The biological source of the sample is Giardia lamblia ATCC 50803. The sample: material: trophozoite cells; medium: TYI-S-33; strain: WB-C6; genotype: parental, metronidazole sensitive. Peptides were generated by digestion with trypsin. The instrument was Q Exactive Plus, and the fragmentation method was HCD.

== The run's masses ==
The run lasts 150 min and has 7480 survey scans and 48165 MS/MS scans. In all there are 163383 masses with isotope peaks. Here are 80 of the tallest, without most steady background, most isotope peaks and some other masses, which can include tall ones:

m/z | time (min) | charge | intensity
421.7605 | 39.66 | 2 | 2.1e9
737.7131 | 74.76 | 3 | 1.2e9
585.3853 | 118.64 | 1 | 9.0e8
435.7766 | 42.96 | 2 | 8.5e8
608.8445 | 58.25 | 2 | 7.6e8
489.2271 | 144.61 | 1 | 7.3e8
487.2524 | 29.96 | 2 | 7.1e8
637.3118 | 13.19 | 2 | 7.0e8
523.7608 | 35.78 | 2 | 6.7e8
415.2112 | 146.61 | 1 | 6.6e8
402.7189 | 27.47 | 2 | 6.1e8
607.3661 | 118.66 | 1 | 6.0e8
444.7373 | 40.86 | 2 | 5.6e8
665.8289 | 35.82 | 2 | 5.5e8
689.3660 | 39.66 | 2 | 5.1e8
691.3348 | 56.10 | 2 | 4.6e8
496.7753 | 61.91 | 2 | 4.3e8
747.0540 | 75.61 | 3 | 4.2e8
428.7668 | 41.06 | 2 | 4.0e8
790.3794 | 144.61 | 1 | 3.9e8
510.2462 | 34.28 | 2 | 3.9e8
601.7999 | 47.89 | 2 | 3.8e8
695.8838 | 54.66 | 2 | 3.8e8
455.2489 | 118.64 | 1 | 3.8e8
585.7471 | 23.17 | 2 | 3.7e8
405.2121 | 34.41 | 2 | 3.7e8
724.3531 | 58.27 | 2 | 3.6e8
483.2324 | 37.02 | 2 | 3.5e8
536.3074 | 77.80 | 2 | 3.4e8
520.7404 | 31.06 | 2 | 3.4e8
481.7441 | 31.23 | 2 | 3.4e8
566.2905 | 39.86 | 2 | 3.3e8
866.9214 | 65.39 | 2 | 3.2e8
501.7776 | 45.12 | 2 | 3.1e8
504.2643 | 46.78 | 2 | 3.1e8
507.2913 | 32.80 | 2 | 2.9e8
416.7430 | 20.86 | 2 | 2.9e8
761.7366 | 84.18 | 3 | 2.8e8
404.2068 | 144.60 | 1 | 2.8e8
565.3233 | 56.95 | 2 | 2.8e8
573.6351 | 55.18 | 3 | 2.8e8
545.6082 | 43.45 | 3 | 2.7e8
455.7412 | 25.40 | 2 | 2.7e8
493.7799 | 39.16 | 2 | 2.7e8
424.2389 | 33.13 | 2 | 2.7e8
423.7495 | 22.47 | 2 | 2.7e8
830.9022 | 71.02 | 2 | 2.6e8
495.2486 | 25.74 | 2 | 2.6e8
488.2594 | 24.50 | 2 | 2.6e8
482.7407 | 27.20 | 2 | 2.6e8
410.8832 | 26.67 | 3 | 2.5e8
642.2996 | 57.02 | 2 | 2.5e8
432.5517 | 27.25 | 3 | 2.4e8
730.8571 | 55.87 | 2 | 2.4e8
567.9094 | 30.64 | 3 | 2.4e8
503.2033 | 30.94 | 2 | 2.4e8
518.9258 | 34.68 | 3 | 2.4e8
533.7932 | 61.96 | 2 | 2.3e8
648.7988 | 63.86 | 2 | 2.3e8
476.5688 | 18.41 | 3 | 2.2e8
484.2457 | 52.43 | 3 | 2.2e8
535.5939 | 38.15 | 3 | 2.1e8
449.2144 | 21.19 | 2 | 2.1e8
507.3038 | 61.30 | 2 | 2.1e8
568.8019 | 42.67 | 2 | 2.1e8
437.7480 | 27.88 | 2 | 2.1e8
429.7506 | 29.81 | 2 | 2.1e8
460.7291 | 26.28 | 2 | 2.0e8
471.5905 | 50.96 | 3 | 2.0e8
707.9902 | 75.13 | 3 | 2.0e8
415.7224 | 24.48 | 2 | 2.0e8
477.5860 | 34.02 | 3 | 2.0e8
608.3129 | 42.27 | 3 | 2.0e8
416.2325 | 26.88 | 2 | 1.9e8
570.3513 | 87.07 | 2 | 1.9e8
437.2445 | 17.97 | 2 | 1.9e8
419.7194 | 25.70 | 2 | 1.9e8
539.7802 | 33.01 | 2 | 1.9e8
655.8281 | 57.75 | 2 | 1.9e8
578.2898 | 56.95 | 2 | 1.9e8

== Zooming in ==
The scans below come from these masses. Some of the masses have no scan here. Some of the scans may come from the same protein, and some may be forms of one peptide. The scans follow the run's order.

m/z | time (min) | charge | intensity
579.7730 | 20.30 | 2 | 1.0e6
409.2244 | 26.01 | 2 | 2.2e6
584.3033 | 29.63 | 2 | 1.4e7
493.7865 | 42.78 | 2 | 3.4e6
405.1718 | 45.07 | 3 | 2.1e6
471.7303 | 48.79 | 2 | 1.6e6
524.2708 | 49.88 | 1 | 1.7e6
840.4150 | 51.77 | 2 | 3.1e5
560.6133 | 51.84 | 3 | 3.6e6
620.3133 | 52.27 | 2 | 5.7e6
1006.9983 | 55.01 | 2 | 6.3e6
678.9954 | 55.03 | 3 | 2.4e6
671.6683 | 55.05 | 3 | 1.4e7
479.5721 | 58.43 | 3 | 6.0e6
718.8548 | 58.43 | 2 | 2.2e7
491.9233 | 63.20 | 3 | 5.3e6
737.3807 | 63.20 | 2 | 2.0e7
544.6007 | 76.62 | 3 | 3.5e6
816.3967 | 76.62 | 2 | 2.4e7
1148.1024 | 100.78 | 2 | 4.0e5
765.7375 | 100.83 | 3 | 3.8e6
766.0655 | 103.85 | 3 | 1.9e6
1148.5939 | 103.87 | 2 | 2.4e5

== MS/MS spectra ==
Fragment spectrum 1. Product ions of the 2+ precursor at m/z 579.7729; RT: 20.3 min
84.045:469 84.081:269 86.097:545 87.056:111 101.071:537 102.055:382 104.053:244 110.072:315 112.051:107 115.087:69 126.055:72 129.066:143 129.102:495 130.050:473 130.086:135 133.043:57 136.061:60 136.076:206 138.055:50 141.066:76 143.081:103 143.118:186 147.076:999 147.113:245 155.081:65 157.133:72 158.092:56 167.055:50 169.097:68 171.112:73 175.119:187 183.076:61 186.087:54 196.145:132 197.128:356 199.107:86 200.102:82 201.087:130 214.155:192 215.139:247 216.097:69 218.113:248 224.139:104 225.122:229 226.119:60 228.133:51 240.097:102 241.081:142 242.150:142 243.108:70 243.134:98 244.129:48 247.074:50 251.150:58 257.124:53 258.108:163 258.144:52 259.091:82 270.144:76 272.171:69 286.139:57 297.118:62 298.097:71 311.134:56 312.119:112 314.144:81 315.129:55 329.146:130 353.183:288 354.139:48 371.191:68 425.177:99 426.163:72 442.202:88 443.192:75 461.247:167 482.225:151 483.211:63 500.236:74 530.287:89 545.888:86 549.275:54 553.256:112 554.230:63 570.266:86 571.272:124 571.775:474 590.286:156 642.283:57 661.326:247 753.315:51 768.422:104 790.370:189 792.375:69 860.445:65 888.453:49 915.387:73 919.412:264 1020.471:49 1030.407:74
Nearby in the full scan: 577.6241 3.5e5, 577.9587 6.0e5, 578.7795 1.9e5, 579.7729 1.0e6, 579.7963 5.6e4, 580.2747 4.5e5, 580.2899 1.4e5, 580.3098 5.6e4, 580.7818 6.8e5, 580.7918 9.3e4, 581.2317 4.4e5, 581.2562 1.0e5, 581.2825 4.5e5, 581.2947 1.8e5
Proposed peptide: ELQEAQQNAQ
Certainty: 99%
Fragment assignments: imm. E-H2O 84.045, imm. L/I 86.097, imm. N 87.056, imm. Q 101.071, a1 102.055, y1-H2O 129.066, y1-NH3 130.050, y1 147.076, y2-H2O 200.102, y2-NH3 201.087, a2 215.139, y2 218.113, b2-H2O 225.122, b2 243.134, int QEA-H2O 311.134, y3-H2O 314.144, y3-NH3 315.129, int QEA 329.146, b3-H2O 353.183, b3 371.191, y4-H2O 442.202, y4-NH3 443.192, b4-H2O 482.225, b4-NH3 483.211, b4 500.236, b5-H2O 553.256, b5 571.272, y6-NH3 642.283

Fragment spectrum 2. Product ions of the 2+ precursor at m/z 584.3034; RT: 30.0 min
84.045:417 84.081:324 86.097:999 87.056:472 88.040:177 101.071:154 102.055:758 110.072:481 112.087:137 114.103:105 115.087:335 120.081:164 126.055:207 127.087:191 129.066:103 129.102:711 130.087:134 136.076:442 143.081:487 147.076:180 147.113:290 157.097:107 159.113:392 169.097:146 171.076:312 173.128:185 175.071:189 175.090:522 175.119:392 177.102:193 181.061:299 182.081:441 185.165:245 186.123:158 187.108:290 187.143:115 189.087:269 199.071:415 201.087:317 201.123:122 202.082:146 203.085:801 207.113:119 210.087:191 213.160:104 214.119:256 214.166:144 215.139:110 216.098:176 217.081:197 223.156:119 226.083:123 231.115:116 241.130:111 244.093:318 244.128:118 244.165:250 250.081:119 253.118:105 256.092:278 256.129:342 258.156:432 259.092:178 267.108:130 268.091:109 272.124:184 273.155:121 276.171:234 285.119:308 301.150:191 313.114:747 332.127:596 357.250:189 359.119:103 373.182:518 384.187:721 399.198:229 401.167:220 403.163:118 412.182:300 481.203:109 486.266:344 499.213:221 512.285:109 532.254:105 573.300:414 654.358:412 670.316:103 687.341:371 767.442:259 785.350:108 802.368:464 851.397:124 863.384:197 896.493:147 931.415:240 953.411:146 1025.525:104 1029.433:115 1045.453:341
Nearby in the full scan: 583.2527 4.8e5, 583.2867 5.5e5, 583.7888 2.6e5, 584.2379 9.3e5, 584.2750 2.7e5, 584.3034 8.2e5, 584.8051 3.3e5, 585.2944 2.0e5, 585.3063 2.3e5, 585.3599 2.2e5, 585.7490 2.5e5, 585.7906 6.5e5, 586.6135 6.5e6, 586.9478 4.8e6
Proposed peptide: AAEEIAALHDK
Certainty: 99%
Fragment assignments: imm. E-H2O 84.045, imm. K-NH3 84.081, imm. L/I 86.097, imm. D 88.040, imm. E 102.055, imm. H 110.072, a2 115.087, y1-H2O 129.102, y1-NH3 130.087, b2 143.081, y1 147.113, a3 244.128, b3 272.124, y3 399.198, b4 401.167, y4 512.285, y6 654.358, y7 767.442, y8 896.493, y9 1025.525

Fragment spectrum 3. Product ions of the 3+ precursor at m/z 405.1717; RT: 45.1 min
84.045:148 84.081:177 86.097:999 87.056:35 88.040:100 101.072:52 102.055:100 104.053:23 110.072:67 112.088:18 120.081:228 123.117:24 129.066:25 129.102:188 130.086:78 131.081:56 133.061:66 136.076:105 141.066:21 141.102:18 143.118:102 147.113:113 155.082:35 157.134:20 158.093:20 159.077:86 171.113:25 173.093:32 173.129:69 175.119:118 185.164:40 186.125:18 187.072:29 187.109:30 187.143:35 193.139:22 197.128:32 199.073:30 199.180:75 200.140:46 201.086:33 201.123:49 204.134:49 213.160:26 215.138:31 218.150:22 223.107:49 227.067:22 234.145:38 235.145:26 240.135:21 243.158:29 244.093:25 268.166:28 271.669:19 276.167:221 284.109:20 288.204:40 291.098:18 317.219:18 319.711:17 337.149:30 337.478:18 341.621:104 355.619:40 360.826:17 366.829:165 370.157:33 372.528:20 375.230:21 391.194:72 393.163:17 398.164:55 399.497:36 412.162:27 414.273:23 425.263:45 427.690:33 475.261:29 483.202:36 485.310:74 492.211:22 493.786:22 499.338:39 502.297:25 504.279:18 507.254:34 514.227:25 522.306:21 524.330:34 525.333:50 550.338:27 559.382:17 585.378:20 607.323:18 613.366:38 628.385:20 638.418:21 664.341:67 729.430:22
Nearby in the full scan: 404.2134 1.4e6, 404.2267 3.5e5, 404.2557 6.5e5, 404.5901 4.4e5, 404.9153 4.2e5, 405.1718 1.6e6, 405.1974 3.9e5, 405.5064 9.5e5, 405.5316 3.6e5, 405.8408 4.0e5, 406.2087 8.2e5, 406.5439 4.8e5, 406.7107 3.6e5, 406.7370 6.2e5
Proposed peptide: DAEINELDTR, carrying a calcium ion in place of two protons (+37.947 Da) at an undetermined site
Certainty: 65%
Fragment assignments: imm. E-H2O 84.045, imm. L/I 86.097, imm. N 87.056, a1 88.040, imm. E 102.055, imm. R-NH3 112.088, y1-NH3 158.093, a2 159.077, y1 175.119, b2 187.072, y2 276.167, y9+++ 366.829, y3 391.194, y6++ 393.163, precursor-NH3+++ 399.497, y4 504.279, y8++ 514.227

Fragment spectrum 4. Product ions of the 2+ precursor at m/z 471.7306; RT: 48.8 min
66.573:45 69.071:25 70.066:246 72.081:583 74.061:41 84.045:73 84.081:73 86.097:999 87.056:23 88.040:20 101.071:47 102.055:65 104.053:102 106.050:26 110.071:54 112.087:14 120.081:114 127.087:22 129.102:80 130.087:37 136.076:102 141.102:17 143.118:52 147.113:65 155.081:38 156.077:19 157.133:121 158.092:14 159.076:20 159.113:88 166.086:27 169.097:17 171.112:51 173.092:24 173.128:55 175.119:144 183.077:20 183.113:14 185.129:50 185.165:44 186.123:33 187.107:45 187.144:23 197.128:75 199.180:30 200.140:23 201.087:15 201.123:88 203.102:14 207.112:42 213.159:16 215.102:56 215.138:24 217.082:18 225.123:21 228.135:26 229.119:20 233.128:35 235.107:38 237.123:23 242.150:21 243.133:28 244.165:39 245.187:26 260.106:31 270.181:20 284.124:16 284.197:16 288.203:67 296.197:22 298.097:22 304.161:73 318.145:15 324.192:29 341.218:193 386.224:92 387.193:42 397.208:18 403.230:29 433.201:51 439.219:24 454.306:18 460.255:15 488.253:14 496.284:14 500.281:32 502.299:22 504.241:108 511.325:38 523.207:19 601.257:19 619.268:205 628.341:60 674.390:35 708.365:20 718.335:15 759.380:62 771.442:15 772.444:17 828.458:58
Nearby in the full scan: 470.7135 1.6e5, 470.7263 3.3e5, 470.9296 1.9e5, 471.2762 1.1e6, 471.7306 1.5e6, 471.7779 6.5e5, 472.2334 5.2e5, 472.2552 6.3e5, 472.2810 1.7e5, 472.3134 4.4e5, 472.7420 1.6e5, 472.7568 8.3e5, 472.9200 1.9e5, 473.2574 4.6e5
Proposed peptide: [Gln->pyro-Glu]-QLVDAEER
Certainty: 99%
Fragment assignments: imm. V 72.081, a1 84.045, imm. L/I 86.097, imm. D 88.040, imm. Q 101.071, imm. E 102.055, imm. R-NH3 112.087, y1-NH3 158.092, int AE-CO 173.092, y1 175.119, int AE-H2O 183.077, int LV-CO 185.165, int VD-CO 187.107, a2 197.128, int AE 201.087, b2-H2O 207.112, int LV 213.159, int VD 215.102, b2 225.123, a3 296.197, y2 304.161, b3 324.192, y3 433.201, b4 439.219, y4 504.241, y5-H2O 601.257, y5 619.268, y6 718.335
Likely interfering peptide: IGPYGLPPK (2+), giving y1 147.113, b2 171.112, y2 244.165, y3 341.218, b5 488.253, y5 511.325, y6 674.390, y7 771.442, y8 828.458

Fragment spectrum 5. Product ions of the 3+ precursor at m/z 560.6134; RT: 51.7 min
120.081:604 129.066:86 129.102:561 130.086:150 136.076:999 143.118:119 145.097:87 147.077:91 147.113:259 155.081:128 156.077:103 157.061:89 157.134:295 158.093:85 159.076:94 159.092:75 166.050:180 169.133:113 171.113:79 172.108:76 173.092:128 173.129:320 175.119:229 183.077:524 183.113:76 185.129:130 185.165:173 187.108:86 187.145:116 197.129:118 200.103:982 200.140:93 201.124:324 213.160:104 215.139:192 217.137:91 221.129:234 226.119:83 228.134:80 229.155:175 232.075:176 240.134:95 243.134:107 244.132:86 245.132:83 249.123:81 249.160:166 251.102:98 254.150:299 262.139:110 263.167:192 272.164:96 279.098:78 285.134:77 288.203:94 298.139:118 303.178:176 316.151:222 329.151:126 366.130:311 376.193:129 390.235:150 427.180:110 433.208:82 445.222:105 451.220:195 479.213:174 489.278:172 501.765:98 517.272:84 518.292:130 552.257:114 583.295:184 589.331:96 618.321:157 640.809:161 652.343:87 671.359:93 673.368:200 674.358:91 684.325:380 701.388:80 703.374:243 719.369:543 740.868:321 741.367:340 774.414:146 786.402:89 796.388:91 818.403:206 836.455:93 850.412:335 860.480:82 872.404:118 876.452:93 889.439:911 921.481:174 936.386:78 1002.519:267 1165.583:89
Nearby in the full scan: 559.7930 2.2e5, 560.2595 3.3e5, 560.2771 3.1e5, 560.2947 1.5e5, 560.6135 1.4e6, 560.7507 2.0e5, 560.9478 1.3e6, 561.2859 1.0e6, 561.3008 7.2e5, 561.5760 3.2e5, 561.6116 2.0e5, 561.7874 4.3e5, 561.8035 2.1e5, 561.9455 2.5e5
Proposed peptide: AQLSDYIADNAQKDK
Certainty: 99%
Fragment assignments: y1-H2O 129.102, y1-NH3 130.086, imm. Y 136.076, y1 147.113, a2 172.108, b2-NH3 183.077, y3-NH3++ 187.108, b2 200.103, y2-H2O 244.132, y2 262.139, int LSD-H2O 298.139, int LSD 316.151, int SDY 366.130, y3 390.235, y8++ 445.222, int LSDY 479.213, y9++ 501.765, y4 518.292, y10++ 583.295, y5 589.331, y11++ 640.809, y12++ 684.325, y6 703.374, y13++ 740.868, y13++ M+1 741.367, y14-NH3++ 796.388, y7 818.403, y8-NH3 872.404, y8 889.439, y9 1002.519, y10 1165.583

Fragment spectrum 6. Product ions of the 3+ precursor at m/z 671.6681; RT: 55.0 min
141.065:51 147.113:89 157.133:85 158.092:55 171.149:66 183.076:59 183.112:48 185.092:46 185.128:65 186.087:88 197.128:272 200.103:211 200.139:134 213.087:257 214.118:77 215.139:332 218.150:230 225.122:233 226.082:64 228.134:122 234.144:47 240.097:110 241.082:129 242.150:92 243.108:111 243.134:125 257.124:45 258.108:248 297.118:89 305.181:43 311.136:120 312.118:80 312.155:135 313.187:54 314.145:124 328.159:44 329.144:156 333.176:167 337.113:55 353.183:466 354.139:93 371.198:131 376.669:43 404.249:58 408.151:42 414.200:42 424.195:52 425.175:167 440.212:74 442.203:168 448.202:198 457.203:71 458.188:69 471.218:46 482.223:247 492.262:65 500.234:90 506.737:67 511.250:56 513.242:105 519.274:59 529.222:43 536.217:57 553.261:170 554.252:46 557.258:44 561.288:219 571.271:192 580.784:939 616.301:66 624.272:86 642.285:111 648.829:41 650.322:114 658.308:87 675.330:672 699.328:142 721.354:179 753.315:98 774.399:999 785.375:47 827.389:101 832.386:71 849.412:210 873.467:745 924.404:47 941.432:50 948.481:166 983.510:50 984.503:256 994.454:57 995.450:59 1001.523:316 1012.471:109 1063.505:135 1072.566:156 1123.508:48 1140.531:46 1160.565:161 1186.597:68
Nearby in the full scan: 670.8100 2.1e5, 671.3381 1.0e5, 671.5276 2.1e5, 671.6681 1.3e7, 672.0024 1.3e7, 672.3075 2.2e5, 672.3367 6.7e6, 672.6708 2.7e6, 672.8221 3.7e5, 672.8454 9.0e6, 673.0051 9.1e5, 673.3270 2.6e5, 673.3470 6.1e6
Against scan 1, this peptide measures about 854.45 Da heavier. The peaks in common include scan 1's b2, b4 and b5. Shifted by that mass: that scan's y1 to 1001.523 (y9 here), y2 to 1072.566 (y10 here).
Proposed peptide: ELQEAQQNAQVVNLDDAK
Certainty: 99%
Fragment assignments: y1 147.113, int NA-CO 158.092, int NA 186.087, int AQ 200.103, y2-H2O 200.139, int VN 214.118, a2 215.139, y2 218.150, b2-H2O 225.122, int QV 228.134, int QE-H2O 240.097, int LQ 242.150, int QN 243.108, b2 243.134, int QQ 257.124, int QE 258.108, int QEA-H2O 311.136, int VVN 313.187, int QNA 314.145, int AQQ 328.159, int QEA 329.144, y3 333.176, b3-H2O 353.183, int AQQN 442.203, y4 448.202, int QEAQ 457.203, int NLDD 458.188, b4-H2O 482.223, y9-H2O++ 492.262, b4 500.234, b5-H2O 553.261, y5 561.288, b5 571.271, y12-H2O++ 648.829, y6-NH3 658.308, y6 675.330, b6 699.328, y7 774.399, b7 827.389, y8 873.467, b8-NH3 924.404, b8 941.432, y9-H2O 983.510, y9-NH3 984.503, b9-H2O 994.454, b9-NH3 995.450, y9 1001.523, b9 1012.471, y10 1072.566, b10-NH3 1123.508, b10 1140.531, y11 1186.597

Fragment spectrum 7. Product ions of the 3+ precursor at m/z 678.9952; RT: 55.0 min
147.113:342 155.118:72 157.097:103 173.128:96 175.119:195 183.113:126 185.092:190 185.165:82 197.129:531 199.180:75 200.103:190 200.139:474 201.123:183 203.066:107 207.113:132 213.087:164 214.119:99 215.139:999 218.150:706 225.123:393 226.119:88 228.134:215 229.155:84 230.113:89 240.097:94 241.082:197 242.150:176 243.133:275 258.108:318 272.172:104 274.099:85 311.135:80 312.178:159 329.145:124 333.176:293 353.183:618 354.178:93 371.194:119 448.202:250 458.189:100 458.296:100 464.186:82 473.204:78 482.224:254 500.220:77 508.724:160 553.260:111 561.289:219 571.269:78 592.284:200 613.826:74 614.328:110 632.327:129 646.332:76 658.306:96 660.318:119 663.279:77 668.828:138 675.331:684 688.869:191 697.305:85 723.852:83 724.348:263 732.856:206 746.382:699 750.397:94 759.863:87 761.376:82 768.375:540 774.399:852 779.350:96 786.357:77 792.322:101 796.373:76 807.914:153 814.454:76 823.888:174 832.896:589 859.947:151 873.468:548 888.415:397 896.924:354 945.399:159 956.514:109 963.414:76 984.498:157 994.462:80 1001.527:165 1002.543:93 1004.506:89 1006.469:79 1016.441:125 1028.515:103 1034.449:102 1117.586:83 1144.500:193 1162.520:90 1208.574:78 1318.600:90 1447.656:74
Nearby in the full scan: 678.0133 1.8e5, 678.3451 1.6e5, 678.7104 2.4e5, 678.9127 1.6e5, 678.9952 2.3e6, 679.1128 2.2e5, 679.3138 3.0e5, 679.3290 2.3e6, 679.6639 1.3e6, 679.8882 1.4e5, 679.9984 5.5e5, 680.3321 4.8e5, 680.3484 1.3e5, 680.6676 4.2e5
Proposed peptide: unassigned

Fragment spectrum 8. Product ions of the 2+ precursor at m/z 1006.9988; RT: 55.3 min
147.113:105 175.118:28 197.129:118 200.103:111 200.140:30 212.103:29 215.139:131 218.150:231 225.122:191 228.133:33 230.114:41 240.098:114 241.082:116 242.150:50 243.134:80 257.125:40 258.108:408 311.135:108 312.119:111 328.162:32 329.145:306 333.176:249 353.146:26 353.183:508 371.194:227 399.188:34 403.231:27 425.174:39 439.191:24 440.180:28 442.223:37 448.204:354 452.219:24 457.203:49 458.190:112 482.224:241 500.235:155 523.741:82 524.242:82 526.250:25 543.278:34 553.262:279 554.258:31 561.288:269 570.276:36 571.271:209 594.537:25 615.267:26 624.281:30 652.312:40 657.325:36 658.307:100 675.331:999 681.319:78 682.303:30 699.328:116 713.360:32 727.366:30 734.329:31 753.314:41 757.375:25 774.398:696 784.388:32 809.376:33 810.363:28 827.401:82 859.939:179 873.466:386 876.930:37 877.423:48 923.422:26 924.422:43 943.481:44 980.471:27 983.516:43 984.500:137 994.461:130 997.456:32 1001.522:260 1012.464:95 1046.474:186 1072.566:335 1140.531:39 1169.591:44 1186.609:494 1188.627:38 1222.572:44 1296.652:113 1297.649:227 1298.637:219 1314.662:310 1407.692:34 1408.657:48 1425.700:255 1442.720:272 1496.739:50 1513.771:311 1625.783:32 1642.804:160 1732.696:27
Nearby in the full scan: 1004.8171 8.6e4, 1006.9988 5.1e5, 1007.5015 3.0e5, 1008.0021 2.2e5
Same neutral mass as scan 6, at another charge and at about the same time. Recurring here: that scan's y4, y5, y6, y7, y8, y9, y10 and y11.
Proposed peptide: ELQEAQQNAQVVNLDDAK
Certainty: 99%
Fragment assignments: y1 147.113, int AQ 200.103, y2-H2O 200.140, a2 215.139, y2 218.150, b2-H2O 225.122, int QV 228.133, int QE-CO 230.114, int QE-H2O 240.098, int LQ 242.150, b2 243.134, int QQ 257.125, int QE 258.108, int QEA-H2O 311.135, int AQQ 328.162, int QEA 329.145, y3 333.176, b3-H2O 353.183, b3 371.194, y4 448.204, int QEAQ 457.203, int NLDD 458.190, b4-H2O 482.224, b4 500.235, y5-H2O 543.278, b5-H2O 553.262, y5 561.288, b5 571.271, y6-H2O 657.325, y6-NH3 658.307, y6 675.331, b6-H2O 681.319, b6-NH3 682.303, b6 699.328, y13-NH3++ 713.360, y14++ 757.375, y7 774.398, b7-H2O 809.376, b7-NH3 810.363, y8 873.466, y16-H2O++ 876.930, y16-NH3++ 877.423, b8-H2O 923.422, y9-H2O 983.516, y9-NH3 984.500, b9-H2O 994.461, y9 1001.522, b9 1012.464, y10 1072.566, b10 1140.531, y11-NH3 1169.591, y11 1186.609, b11-NH3 1222.572, y12-H2O 1296.652, y12-NH3 1297.649, y12 1314.662, y13-NH3 1425.700, y13 1442.720, y14-NH3 1496.739, y14 1513.771, y15-NH3 1625.783, y15 1642.804

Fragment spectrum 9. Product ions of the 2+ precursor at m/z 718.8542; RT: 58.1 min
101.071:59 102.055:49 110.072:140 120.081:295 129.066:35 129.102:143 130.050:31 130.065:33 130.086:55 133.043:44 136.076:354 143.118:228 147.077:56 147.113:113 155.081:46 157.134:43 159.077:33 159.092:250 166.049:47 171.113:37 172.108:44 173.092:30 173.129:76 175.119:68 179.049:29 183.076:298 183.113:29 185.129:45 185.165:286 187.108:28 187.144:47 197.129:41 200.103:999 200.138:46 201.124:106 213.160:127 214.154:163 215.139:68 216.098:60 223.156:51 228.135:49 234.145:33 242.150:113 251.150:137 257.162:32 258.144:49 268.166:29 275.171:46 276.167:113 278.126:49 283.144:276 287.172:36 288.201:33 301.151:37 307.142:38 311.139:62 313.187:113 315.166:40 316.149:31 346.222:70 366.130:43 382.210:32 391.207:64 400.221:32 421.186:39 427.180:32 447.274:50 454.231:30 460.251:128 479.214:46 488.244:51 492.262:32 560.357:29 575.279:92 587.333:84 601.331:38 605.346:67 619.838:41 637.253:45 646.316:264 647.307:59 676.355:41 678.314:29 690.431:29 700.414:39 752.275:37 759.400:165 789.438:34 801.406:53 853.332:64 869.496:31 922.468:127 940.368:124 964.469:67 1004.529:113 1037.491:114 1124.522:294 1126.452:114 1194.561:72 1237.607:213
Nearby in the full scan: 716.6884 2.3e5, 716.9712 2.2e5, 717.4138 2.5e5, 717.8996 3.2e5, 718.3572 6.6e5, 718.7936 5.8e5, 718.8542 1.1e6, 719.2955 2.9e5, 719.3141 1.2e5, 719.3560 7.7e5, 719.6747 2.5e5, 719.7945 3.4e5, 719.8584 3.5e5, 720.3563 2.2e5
Relative to scan 5, the neutral mass is about 243.12 Da lighter. The peaks in common include scan 5's b2 and y1. Shifted by that mass: that scan's y4 to 275.171 (y2 here), y6 to 460.251 (y4 here), y7 to 575.279 (y5 here), y8 to 646.316 (y6 here), y9 to 759.400 (y7 here).
Proposed peptide: AQLSDYIADNAQK
Certainty: 99%
Fragment assignments: imm. Q 101.071, y1-H2O 129.102, y1-NH3 130.086, imm. Y 136.076, y1 147.113, a2 172.108, b2-NH3 183.076, b2 200.103, y2-H2O 257.162, y2-NH3 258.144, y2 275.171, b3 313.187, int LSD 316.149, int SDY 366.130, b4-H2O 382.210, b4 400.221, y4 460.251, int LSDY 479.214, y5 575.279, y6 646.316, b6 678.314, y7 759.400, y8 922.468, y9 1037.491, y10 1124.522, y11 1237.607
Likely interfering peptide: FYWSTDTDNC[Carbamidomethyl]K (2+), giving y2 307.142, b2 311.139, y3 421.186, y7 853.332, y8 940.368, y9 1126.452

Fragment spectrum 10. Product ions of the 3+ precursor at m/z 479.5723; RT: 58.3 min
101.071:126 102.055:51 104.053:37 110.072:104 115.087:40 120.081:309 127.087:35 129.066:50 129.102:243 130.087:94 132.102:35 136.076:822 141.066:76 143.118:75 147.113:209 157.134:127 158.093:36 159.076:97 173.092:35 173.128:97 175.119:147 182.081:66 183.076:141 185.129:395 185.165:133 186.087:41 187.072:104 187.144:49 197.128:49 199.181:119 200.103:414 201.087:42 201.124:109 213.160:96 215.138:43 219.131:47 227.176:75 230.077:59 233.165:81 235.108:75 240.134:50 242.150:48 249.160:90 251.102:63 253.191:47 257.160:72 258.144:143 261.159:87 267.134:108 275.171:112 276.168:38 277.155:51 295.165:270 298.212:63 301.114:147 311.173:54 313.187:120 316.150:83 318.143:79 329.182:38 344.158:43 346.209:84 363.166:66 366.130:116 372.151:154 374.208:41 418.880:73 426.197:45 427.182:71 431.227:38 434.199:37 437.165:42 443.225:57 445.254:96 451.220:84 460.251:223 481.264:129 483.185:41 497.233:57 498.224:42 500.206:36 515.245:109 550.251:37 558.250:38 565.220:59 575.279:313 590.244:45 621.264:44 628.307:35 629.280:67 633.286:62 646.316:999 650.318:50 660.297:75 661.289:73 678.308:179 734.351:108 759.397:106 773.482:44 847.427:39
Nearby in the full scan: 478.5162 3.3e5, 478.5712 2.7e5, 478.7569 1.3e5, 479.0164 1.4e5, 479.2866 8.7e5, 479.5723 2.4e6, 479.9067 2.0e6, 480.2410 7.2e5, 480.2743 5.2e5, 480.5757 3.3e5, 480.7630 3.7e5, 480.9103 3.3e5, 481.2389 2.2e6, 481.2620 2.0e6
The same neutral mass as scan 9, in a different charge state and at about the same time. The peaks in common include that scan's b3, b6, y1, y2, y4, y5, y6 and y7.
Proposed peptide: AQLSDYIADNAQK
Certainty: 99%
Fragment assignments: imm. Q 101.071, y1-H2O 129.102, y1-NH3 130.087, imm. Y 136.076, y1 147.113, int IA-CO 157.134, int NA-CO 158.093, int AD-CO 159.076, int LS-CO 173.128, b2-NH3 183.076, int IA 185.129, int NA 186.087, int AD 187.072, b2 200.103, int LS 201.124, int DN 230.077, int QL 242.150, int YI-CO 249.160, y2-H2O 257.160, y2-NH3 258.144, y2 275.171, int YI 277.155, int ADN 301.114, b3 313.187, int LSD 316.150, y3-NH3 329.182, y3 346.209, int SDY 366.130, int ADNA 372.151, y4-NH3 443.225, y4 460.251, b5-H2O 497.233, b5-NH3 498.224, b5 515.245, y5-NH3 558.250, y5 575.279, y6-H2O 628.307, y6 646.316, a6 650.318, b6-H2O 660.297, b6-NH3 661.289, b6 678.308, y7 759.397

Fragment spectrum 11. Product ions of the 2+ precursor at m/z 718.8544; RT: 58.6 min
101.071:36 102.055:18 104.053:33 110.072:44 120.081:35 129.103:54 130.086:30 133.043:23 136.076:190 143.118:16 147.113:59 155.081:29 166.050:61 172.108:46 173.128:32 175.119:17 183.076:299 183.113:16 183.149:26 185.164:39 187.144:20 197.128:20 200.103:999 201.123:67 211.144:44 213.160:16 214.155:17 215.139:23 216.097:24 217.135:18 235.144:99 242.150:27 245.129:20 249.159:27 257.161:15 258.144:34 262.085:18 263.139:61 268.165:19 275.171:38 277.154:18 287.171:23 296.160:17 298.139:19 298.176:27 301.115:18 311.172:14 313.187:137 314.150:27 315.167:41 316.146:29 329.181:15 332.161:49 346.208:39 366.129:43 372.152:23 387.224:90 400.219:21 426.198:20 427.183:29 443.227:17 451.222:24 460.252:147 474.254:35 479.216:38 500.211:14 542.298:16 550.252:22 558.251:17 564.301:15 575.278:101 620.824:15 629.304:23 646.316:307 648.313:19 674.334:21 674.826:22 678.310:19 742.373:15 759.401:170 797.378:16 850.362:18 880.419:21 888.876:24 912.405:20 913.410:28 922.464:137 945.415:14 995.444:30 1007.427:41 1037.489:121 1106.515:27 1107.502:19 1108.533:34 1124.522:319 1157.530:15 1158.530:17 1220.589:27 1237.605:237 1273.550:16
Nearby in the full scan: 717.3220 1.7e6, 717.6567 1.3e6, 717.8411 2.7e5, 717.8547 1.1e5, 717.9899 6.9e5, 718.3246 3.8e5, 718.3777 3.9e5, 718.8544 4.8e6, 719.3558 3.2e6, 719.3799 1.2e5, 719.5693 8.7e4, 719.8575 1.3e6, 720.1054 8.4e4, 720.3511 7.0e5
The same precursor as scan 9. The peaks in common include scan 9's y4, y5, y6, y7, y8, y9, y10 and y11.
Proposed peptide: AQLSDYIADNAQK
Certainty: 99%
Fragment assignments: imm. Q 101.071, y1-H2O 129.103, y1-NH3 130.086, imm. Y 136.076, y1 147.113, a2 172.108, int LS-CO 173.128, b2-NH3 183.076, int LS-H2O 183.113, b2 200.103, int LS 201.123, int QL-CO 214.155, int QL 242.150, int YI-CO 249.159, y2-H2O 257.161, y2-NH3 258.144, y2 275.171, int YI 277.154, b3-NH3 296.160, int ADN 301.115, b3 313.187, y3-NH3 329.181, y3 346.208, int SDY 366.129, int ADNA 372.152, b4 400.219, y4-NH3 443.227, y4 460.252, int LSDY 479.216, y5-NH3 558.251, y5 575.278, y6 646.316, y12-H2O++ 674.334, y12-NH3++ 674.826, b6 678.310, y7-NH3 742.373, y7 759.401, y8 922.464, y9 1037.489, y10-H2O 1106.515, y10-NH3 1107.502, y10 1124.522, y11-NH3 1220.589, y11 1237.605

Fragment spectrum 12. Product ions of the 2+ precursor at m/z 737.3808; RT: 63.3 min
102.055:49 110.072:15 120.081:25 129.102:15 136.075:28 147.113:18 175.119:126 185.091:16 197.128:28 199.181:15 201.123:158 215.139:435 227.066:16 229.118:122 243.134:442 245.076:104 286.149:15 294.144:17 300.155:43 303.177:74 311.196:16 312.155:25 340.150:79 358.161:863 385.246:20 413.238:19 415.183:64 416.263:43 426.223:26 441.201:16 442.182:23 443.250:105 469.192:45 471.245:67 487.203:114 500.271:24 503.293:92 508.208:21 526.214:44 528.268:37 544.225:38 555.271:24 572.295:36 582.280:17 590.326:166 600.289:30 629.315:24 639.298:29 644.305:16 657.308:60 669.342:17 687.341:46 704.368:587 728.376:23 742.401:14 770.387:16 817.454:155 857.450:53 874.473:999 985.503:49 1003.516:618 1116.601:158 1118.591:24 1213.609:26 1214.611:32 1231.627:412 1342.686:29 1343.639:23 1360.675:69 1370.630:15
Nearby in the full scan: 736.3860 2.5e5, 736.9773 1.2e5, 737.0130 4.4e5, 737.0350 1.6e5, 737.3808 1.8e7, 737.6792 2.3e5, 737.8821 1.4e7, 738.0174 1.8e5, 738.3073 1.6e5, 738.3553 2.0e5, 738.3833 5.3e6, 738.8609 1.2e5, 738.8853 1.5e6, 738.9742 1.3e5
Proposed peptide: IEDLEGINSSLQR
Certainty: 99%
Fragment assignments: imm. E 102.055, y1 175.119, int SL 201.123, a2 215.139, int ED-H2O 227.066, int DL 229.118, b2 243.134, int ED 245.076, y2-NH3 286.149, int LEG 300.155, y2 303.177, b3-H2O 340.150, b3 358.161, int LEGI 413.238, int DLEG 415.183, y3 416.263, a4 443.250, b4 471.245, int EDLE 487.203, y4 503.293, a5 572.295, b5-H2O 582.280, y5 590.326, b5 600.289, a6 629.315, b6-H2O 639.298, b6 657.308, y6-NH3 687.341, y6 704.368, precursor-H2O++ 728.376, a7 742.401, b7 770.387, y7 817.454, y8-NH3 857.450, y8 874.473, y9-H2O 985.503, y9 1003.516, y10 1116.601, y11-H2O 1213.609, y11-NH3 1214.611, y11 1231.627, y12-NH3 1343.639, y12 1360.675

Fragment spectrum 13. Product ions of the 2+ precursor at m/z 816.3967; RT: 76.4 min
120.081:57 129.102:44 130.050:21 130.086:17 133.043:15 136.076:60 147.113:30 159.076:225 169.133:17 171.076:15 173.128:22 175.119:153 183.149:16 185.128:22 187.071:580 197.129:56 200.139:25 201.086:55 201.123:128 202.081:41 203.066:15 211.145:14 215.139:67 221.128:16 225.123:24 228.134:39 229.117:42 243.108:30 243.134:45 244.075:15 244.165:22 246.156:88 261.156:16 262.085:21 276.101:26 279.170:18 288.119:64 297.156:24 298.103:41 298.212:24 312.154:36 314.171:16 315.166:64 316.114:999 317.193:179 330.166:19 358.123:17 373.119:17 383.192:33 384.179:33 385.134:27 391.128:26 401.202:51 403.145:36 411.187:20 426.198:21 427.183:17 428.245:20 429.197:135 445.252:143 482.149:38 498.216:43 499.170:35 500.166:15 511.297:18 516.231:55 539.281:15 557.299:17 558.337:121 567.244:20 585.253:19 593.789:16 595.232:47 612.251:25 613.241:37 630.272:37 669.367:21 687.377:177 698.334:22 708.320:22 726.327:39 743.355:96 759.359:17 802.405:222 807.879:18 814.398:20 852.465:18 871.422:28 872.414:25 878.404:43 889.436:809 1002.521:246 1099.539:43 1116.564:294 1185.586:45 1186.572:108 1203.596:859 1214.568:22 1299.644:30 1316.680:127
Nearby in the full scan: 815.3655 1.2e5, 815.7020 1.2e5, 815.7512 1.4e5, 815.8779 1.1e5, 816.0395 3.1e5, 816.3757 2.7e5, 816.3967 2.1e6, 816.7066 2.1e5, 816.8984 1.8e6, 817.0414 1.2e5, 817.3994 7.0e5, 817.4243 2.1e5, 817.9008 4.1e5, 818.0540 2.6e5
Proposed peptide: DAEISNLSDELQAAR
Certainty: 99%
Fragment assignments: a2 159.076, int IS-CO 173.128, y1 175.119, b2 187.071, int NL-CO 200.139, int AE 201.086, int IS 201.123, int SN 202.081, int SD 203.066, int EI-CO 215.139, int EI-H2O 225.123, int NL 228.134, int EI 243.134, y2 246.156, a3 288.119, int ISN-H2O 297.156, b3-H2O 298.103, int EIS-H2O 312.154, int AEI 314.171, int ISN 315.166, b3 316.114, y3 317.193, int EIS 330.166, a4 401.202, b4-H2O 411.187, b4 429.197, y4 445.252, b5-H2O 498.216, b5 516.231, y5 558.337, y11-NH3++ 593.789, b6-NH3 613.241, b6 630.272, y6-H2O 669.367, y6 687.377, b7-NH3 726.327, b7 743.355, y7 802.405, precursor-NH3++ 807.879, y8-H2O 871.422, y8-NH3 872.414, y8 889.436, y9 1002.521, y10-NH3 1099.539, y10 1116.564, y11-H2O 1185.586, y11-NH3 1186.572, y11 1203.596, y12-NH3 1299.644, y12 1316.680

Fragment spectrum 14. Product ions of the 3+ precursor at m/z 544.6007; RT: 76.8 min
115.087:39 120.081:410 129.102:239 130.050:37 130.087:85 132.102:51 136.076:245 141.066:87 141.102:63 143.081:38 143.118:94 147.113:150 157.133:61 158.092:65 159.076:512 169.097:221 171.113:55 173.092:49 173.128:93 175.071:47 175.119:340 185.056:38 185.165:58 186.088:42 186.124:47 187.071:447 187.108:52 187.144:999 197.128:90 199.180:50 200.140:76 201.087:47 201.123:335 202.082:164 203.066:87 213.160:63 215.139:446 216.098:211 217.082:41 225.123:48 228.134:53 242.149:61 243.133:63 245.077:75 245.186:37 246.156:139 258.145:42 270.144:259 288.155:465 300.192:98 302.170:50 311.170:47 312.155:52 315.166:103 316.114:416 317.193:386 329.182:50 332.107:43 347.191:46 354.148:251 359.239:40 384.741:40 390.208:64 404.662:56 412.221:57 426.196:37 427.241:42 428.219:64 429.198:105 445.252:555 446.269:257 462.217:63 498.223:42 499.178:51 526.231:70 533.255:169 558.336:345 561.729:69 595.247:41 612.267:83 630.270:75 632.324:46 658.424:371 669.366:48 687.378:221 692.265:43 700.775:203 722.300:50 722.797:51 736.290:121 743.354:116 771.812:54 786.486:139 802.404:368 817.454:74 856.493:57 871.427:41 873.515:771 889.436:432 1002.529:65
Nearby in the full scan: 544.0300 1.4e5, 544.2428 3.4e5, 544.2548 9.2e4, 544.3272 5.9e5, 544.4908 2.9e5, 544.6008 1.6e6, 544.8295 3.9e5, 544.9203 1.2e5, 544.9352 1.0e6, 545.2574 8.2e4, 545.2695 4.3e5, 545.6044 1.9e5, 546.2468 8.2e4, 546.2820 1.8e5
Same neutral mass as scan 13, at another charge and at about the same time. The peaks in common include scan 13's y2, y3, y4, y5, y6, y7, y8 and y9.
Proposed peptide: DAEISNLSDELQAAR
Certainty: 99%
Fragment assignments: y1-NH3 158.092, a2 159.076, y1 175.119, b2 187.071, y2 246.156, int ISN 315.166, b3 316.114, y3 317.193, int SDE 332.107, y4-H2O 427.241, b4 429.198, y4 445.252, b5-H2O 498.223, y5 558.336, b6-H2O 612.267, b6 630.270, y6-H2O 669.366, y6 687.378, b7 743.354, y7 802.404, y8-H2O 871.427, y8 889.436, y9 1002.529

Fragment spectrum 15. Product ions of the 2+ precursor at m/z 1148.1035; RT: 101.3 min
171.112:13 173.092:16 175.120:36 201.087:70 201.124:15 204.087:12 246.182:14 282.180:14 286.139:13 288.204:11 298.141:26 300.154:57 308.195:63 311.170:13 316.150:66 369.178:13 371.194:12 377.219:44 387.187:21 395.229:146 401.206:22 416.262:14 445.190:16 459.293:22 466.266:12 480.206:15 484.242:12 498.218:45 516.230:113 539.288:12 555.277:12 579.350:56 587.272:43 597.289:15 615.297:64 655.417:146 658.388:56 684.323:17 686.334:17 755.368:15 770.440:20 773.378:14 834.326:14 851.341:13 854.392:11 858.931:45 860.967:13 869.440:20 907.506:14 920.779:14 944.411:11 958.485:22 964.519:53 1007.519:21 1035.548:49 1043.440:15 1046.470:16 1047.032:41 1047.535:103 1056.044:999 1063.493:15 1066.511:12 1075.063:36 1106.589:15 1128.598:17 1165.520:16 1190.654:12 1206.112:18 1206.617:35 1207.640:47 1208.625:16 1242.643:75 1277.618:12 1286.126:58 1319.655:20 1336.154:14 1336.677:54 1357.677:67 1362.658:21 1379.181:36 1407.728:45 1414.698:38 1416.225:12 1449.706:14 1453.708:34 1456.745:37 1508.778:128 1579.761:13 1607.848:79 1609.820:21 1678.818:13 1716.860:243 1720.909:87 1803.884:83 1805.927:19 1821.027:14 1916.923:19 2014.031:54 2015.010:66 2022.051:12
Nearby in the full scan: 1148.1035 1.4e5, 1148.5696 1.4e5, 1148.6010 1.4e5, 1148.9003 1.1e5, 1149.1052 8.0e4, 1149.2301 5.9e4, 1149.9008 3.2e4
Proposed peptide: ALPPLSPYVDNGLNADLEQLR
Certainty: 99%
Fragment assignments: int GL 171.112, y1 175.120, int LS 201.124, b3 282.180, y2 288.204, int ADL 300.154, int LPP 308.195, int LEQ 371.194, int PPLS 395.229, y3 416.262, b6 579.350, y5 658.388, y15++ 858.931, y8 958.485, y18++ 1007.519, b10-H2O 1035.548, y19-H2O++ 1047.032, y19-NH3++ 1047.535, y19++ 1056.044, y10 1128.598, b12-H2O 1206.617, y11 1242.643, y12 1357.677, y13 1456.745, y15 1716.860, y16 1803.884, y18 2014.031

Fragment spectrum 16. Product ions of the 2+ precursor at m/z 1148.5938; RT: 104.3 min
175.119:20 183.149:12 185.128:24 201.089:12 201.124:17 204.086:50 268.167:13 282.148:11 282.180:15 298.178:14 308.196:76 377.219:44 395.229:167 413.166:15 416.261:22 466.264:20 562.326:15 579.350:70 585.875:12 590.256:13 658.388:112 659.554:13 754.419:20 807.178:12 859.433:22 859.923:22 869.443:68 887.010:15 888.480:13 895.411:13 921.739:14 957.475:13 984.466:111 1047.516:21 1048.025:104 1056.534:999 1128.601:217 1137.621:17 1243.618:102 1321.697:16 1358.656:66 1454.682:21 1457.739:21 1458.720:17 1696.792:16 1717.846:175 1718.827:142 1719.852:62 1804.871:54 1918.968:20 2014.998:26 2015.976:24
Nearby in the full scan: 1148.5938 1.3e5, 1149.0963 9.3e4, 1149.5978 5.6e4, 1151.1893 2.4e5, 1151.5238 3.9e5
Against scan 15, the neutral mass is about 0.98 Da heavier. Shared peaks include scan 15's b3, b6, y1, y3, y5 and y10. Shifted by that mass, divided by the ion's charge: that scan's y11 to 1243.618, y12 to 1358.656, y15 to 1717.846, y15++ to 859.433, y16 to 1804.871.
Proposed peptide: ALPPLSPYVDN[Deamidated]GLNADLEQLR
Certainty: 99%
Fragment assignments: y1 175.119, b2 185.128, int LS 201.124, b3 282.180, int PLS 298.178, int LPP 308.196, int PPLS 395.229, y3 416.261, b6 579.350, y5 658.388, y15++ 859.433, y19-NH3++ 1048.025, y19++ 1056.534, y10 1128.601, y11 1243.618, y12 1358.656, y15 1717.846, y16 1804.871, y18 2014.998

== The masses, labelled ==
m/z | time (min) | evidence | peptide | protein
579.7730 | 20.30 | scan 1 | ELQEAQQNAQ | Axoneme-associated protein GASP-180 (A8BBT5)
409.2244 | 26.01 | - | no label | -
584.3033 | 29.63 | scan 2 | AAEEIAALHDK | Axoneme-associated protein GASP-180 (A8BBT5)
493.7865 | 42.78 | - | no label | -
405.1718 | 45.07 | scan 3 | DAEINELDTR with a calcium ion in place of two protons (+37.947 Da) (unlocalised) (uncertain) | Axoneme-associated protein GASP-180 (A8BBT5), if the peptide is right
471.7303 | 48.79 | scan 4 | [Gln->pyro-Glu]-QLVDAEER | Axoneme-associated protein GASP-180 (A8BBT5)
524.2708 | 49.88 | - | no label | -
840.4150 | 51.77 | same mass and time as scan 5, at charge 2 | AQLSDYIADNAQKDK | Axoneme-associated protein GASP-180 (A8BBT5)
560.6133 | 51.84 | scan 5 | AQLSDYIADNAQKDK | Axoneme-associated protein GASP-180 (A8BBT5)
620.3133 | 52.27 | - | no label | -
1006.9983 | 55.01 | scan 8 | ELQEAQQNAQVVNLDDAK | Axoneme-associated protein GASP-180 (A8BBT5)
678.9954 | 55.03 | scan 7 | no label | -
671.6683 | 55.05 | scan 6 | ELQEAQQNAQVVNLDDAK | Axoneme-associated protein GASP-180 (A8BBT5)
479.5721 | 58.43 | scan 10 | AQLSDYIADNAQK | Axoneme-associated protein GASP-180 (A8BBT5)
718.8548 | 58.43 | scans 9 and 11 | AQLSDYIADNAQK | Axoneme-associated protein GASP-180 (A8BBT5)
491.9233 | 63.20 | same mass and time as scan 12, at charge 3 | IEDLEGINSSLQR | Axoneme-associated protein GASP-180 (A8BBT5)
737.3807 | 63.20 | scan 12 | IEDLEGINSSLQR | Axoneme-associated protein GASP-180 (A8BBT5)
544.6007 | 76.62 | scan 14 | DAEISNLSDELQAAR | Axoneme-associated protein GASP-180 (A8BBT5)
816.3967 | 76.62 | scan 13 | DAEISNLSDELQAAR | Axoneme-associated protein GASP-180 (A8BBT5)
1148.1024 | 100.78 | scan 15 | ALPPLSPYVDNGLNADLEQLR | Axoneme-associated protein GASP-180 (A8BBT5)
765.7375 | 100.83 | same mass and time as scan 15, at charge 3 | ALPPLSPYVDNGLNADLEQLR | Axoneme-associated protein GASP-180 (A8BBT5)
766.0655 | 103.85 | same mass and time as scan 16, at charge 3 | ALPPLSPYVDN[Deamidated]GLNADLEQLR | Axoneme-associated protein GASP-180 (A8BBT5)
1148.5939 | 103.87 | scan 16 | ALPPLSPYVDN[Deamidated]GLNADLEQLR | Axoneme-associated protein GASP-180 (A8BBT5)

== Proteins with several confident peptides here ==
- Scans 1, 2, 4, 5, 6, 8, 9, 10, 11, 12, 13, 14, 15 and 16: 9 peptides of Axoneme-associated protein GASP-180 (GL50803_0016745, A8BBT5). These scans cover residues 361-396, 404-421, 438-450, 486-504 and 509-523 of its 1039 residues. Scan 3 may belong here too.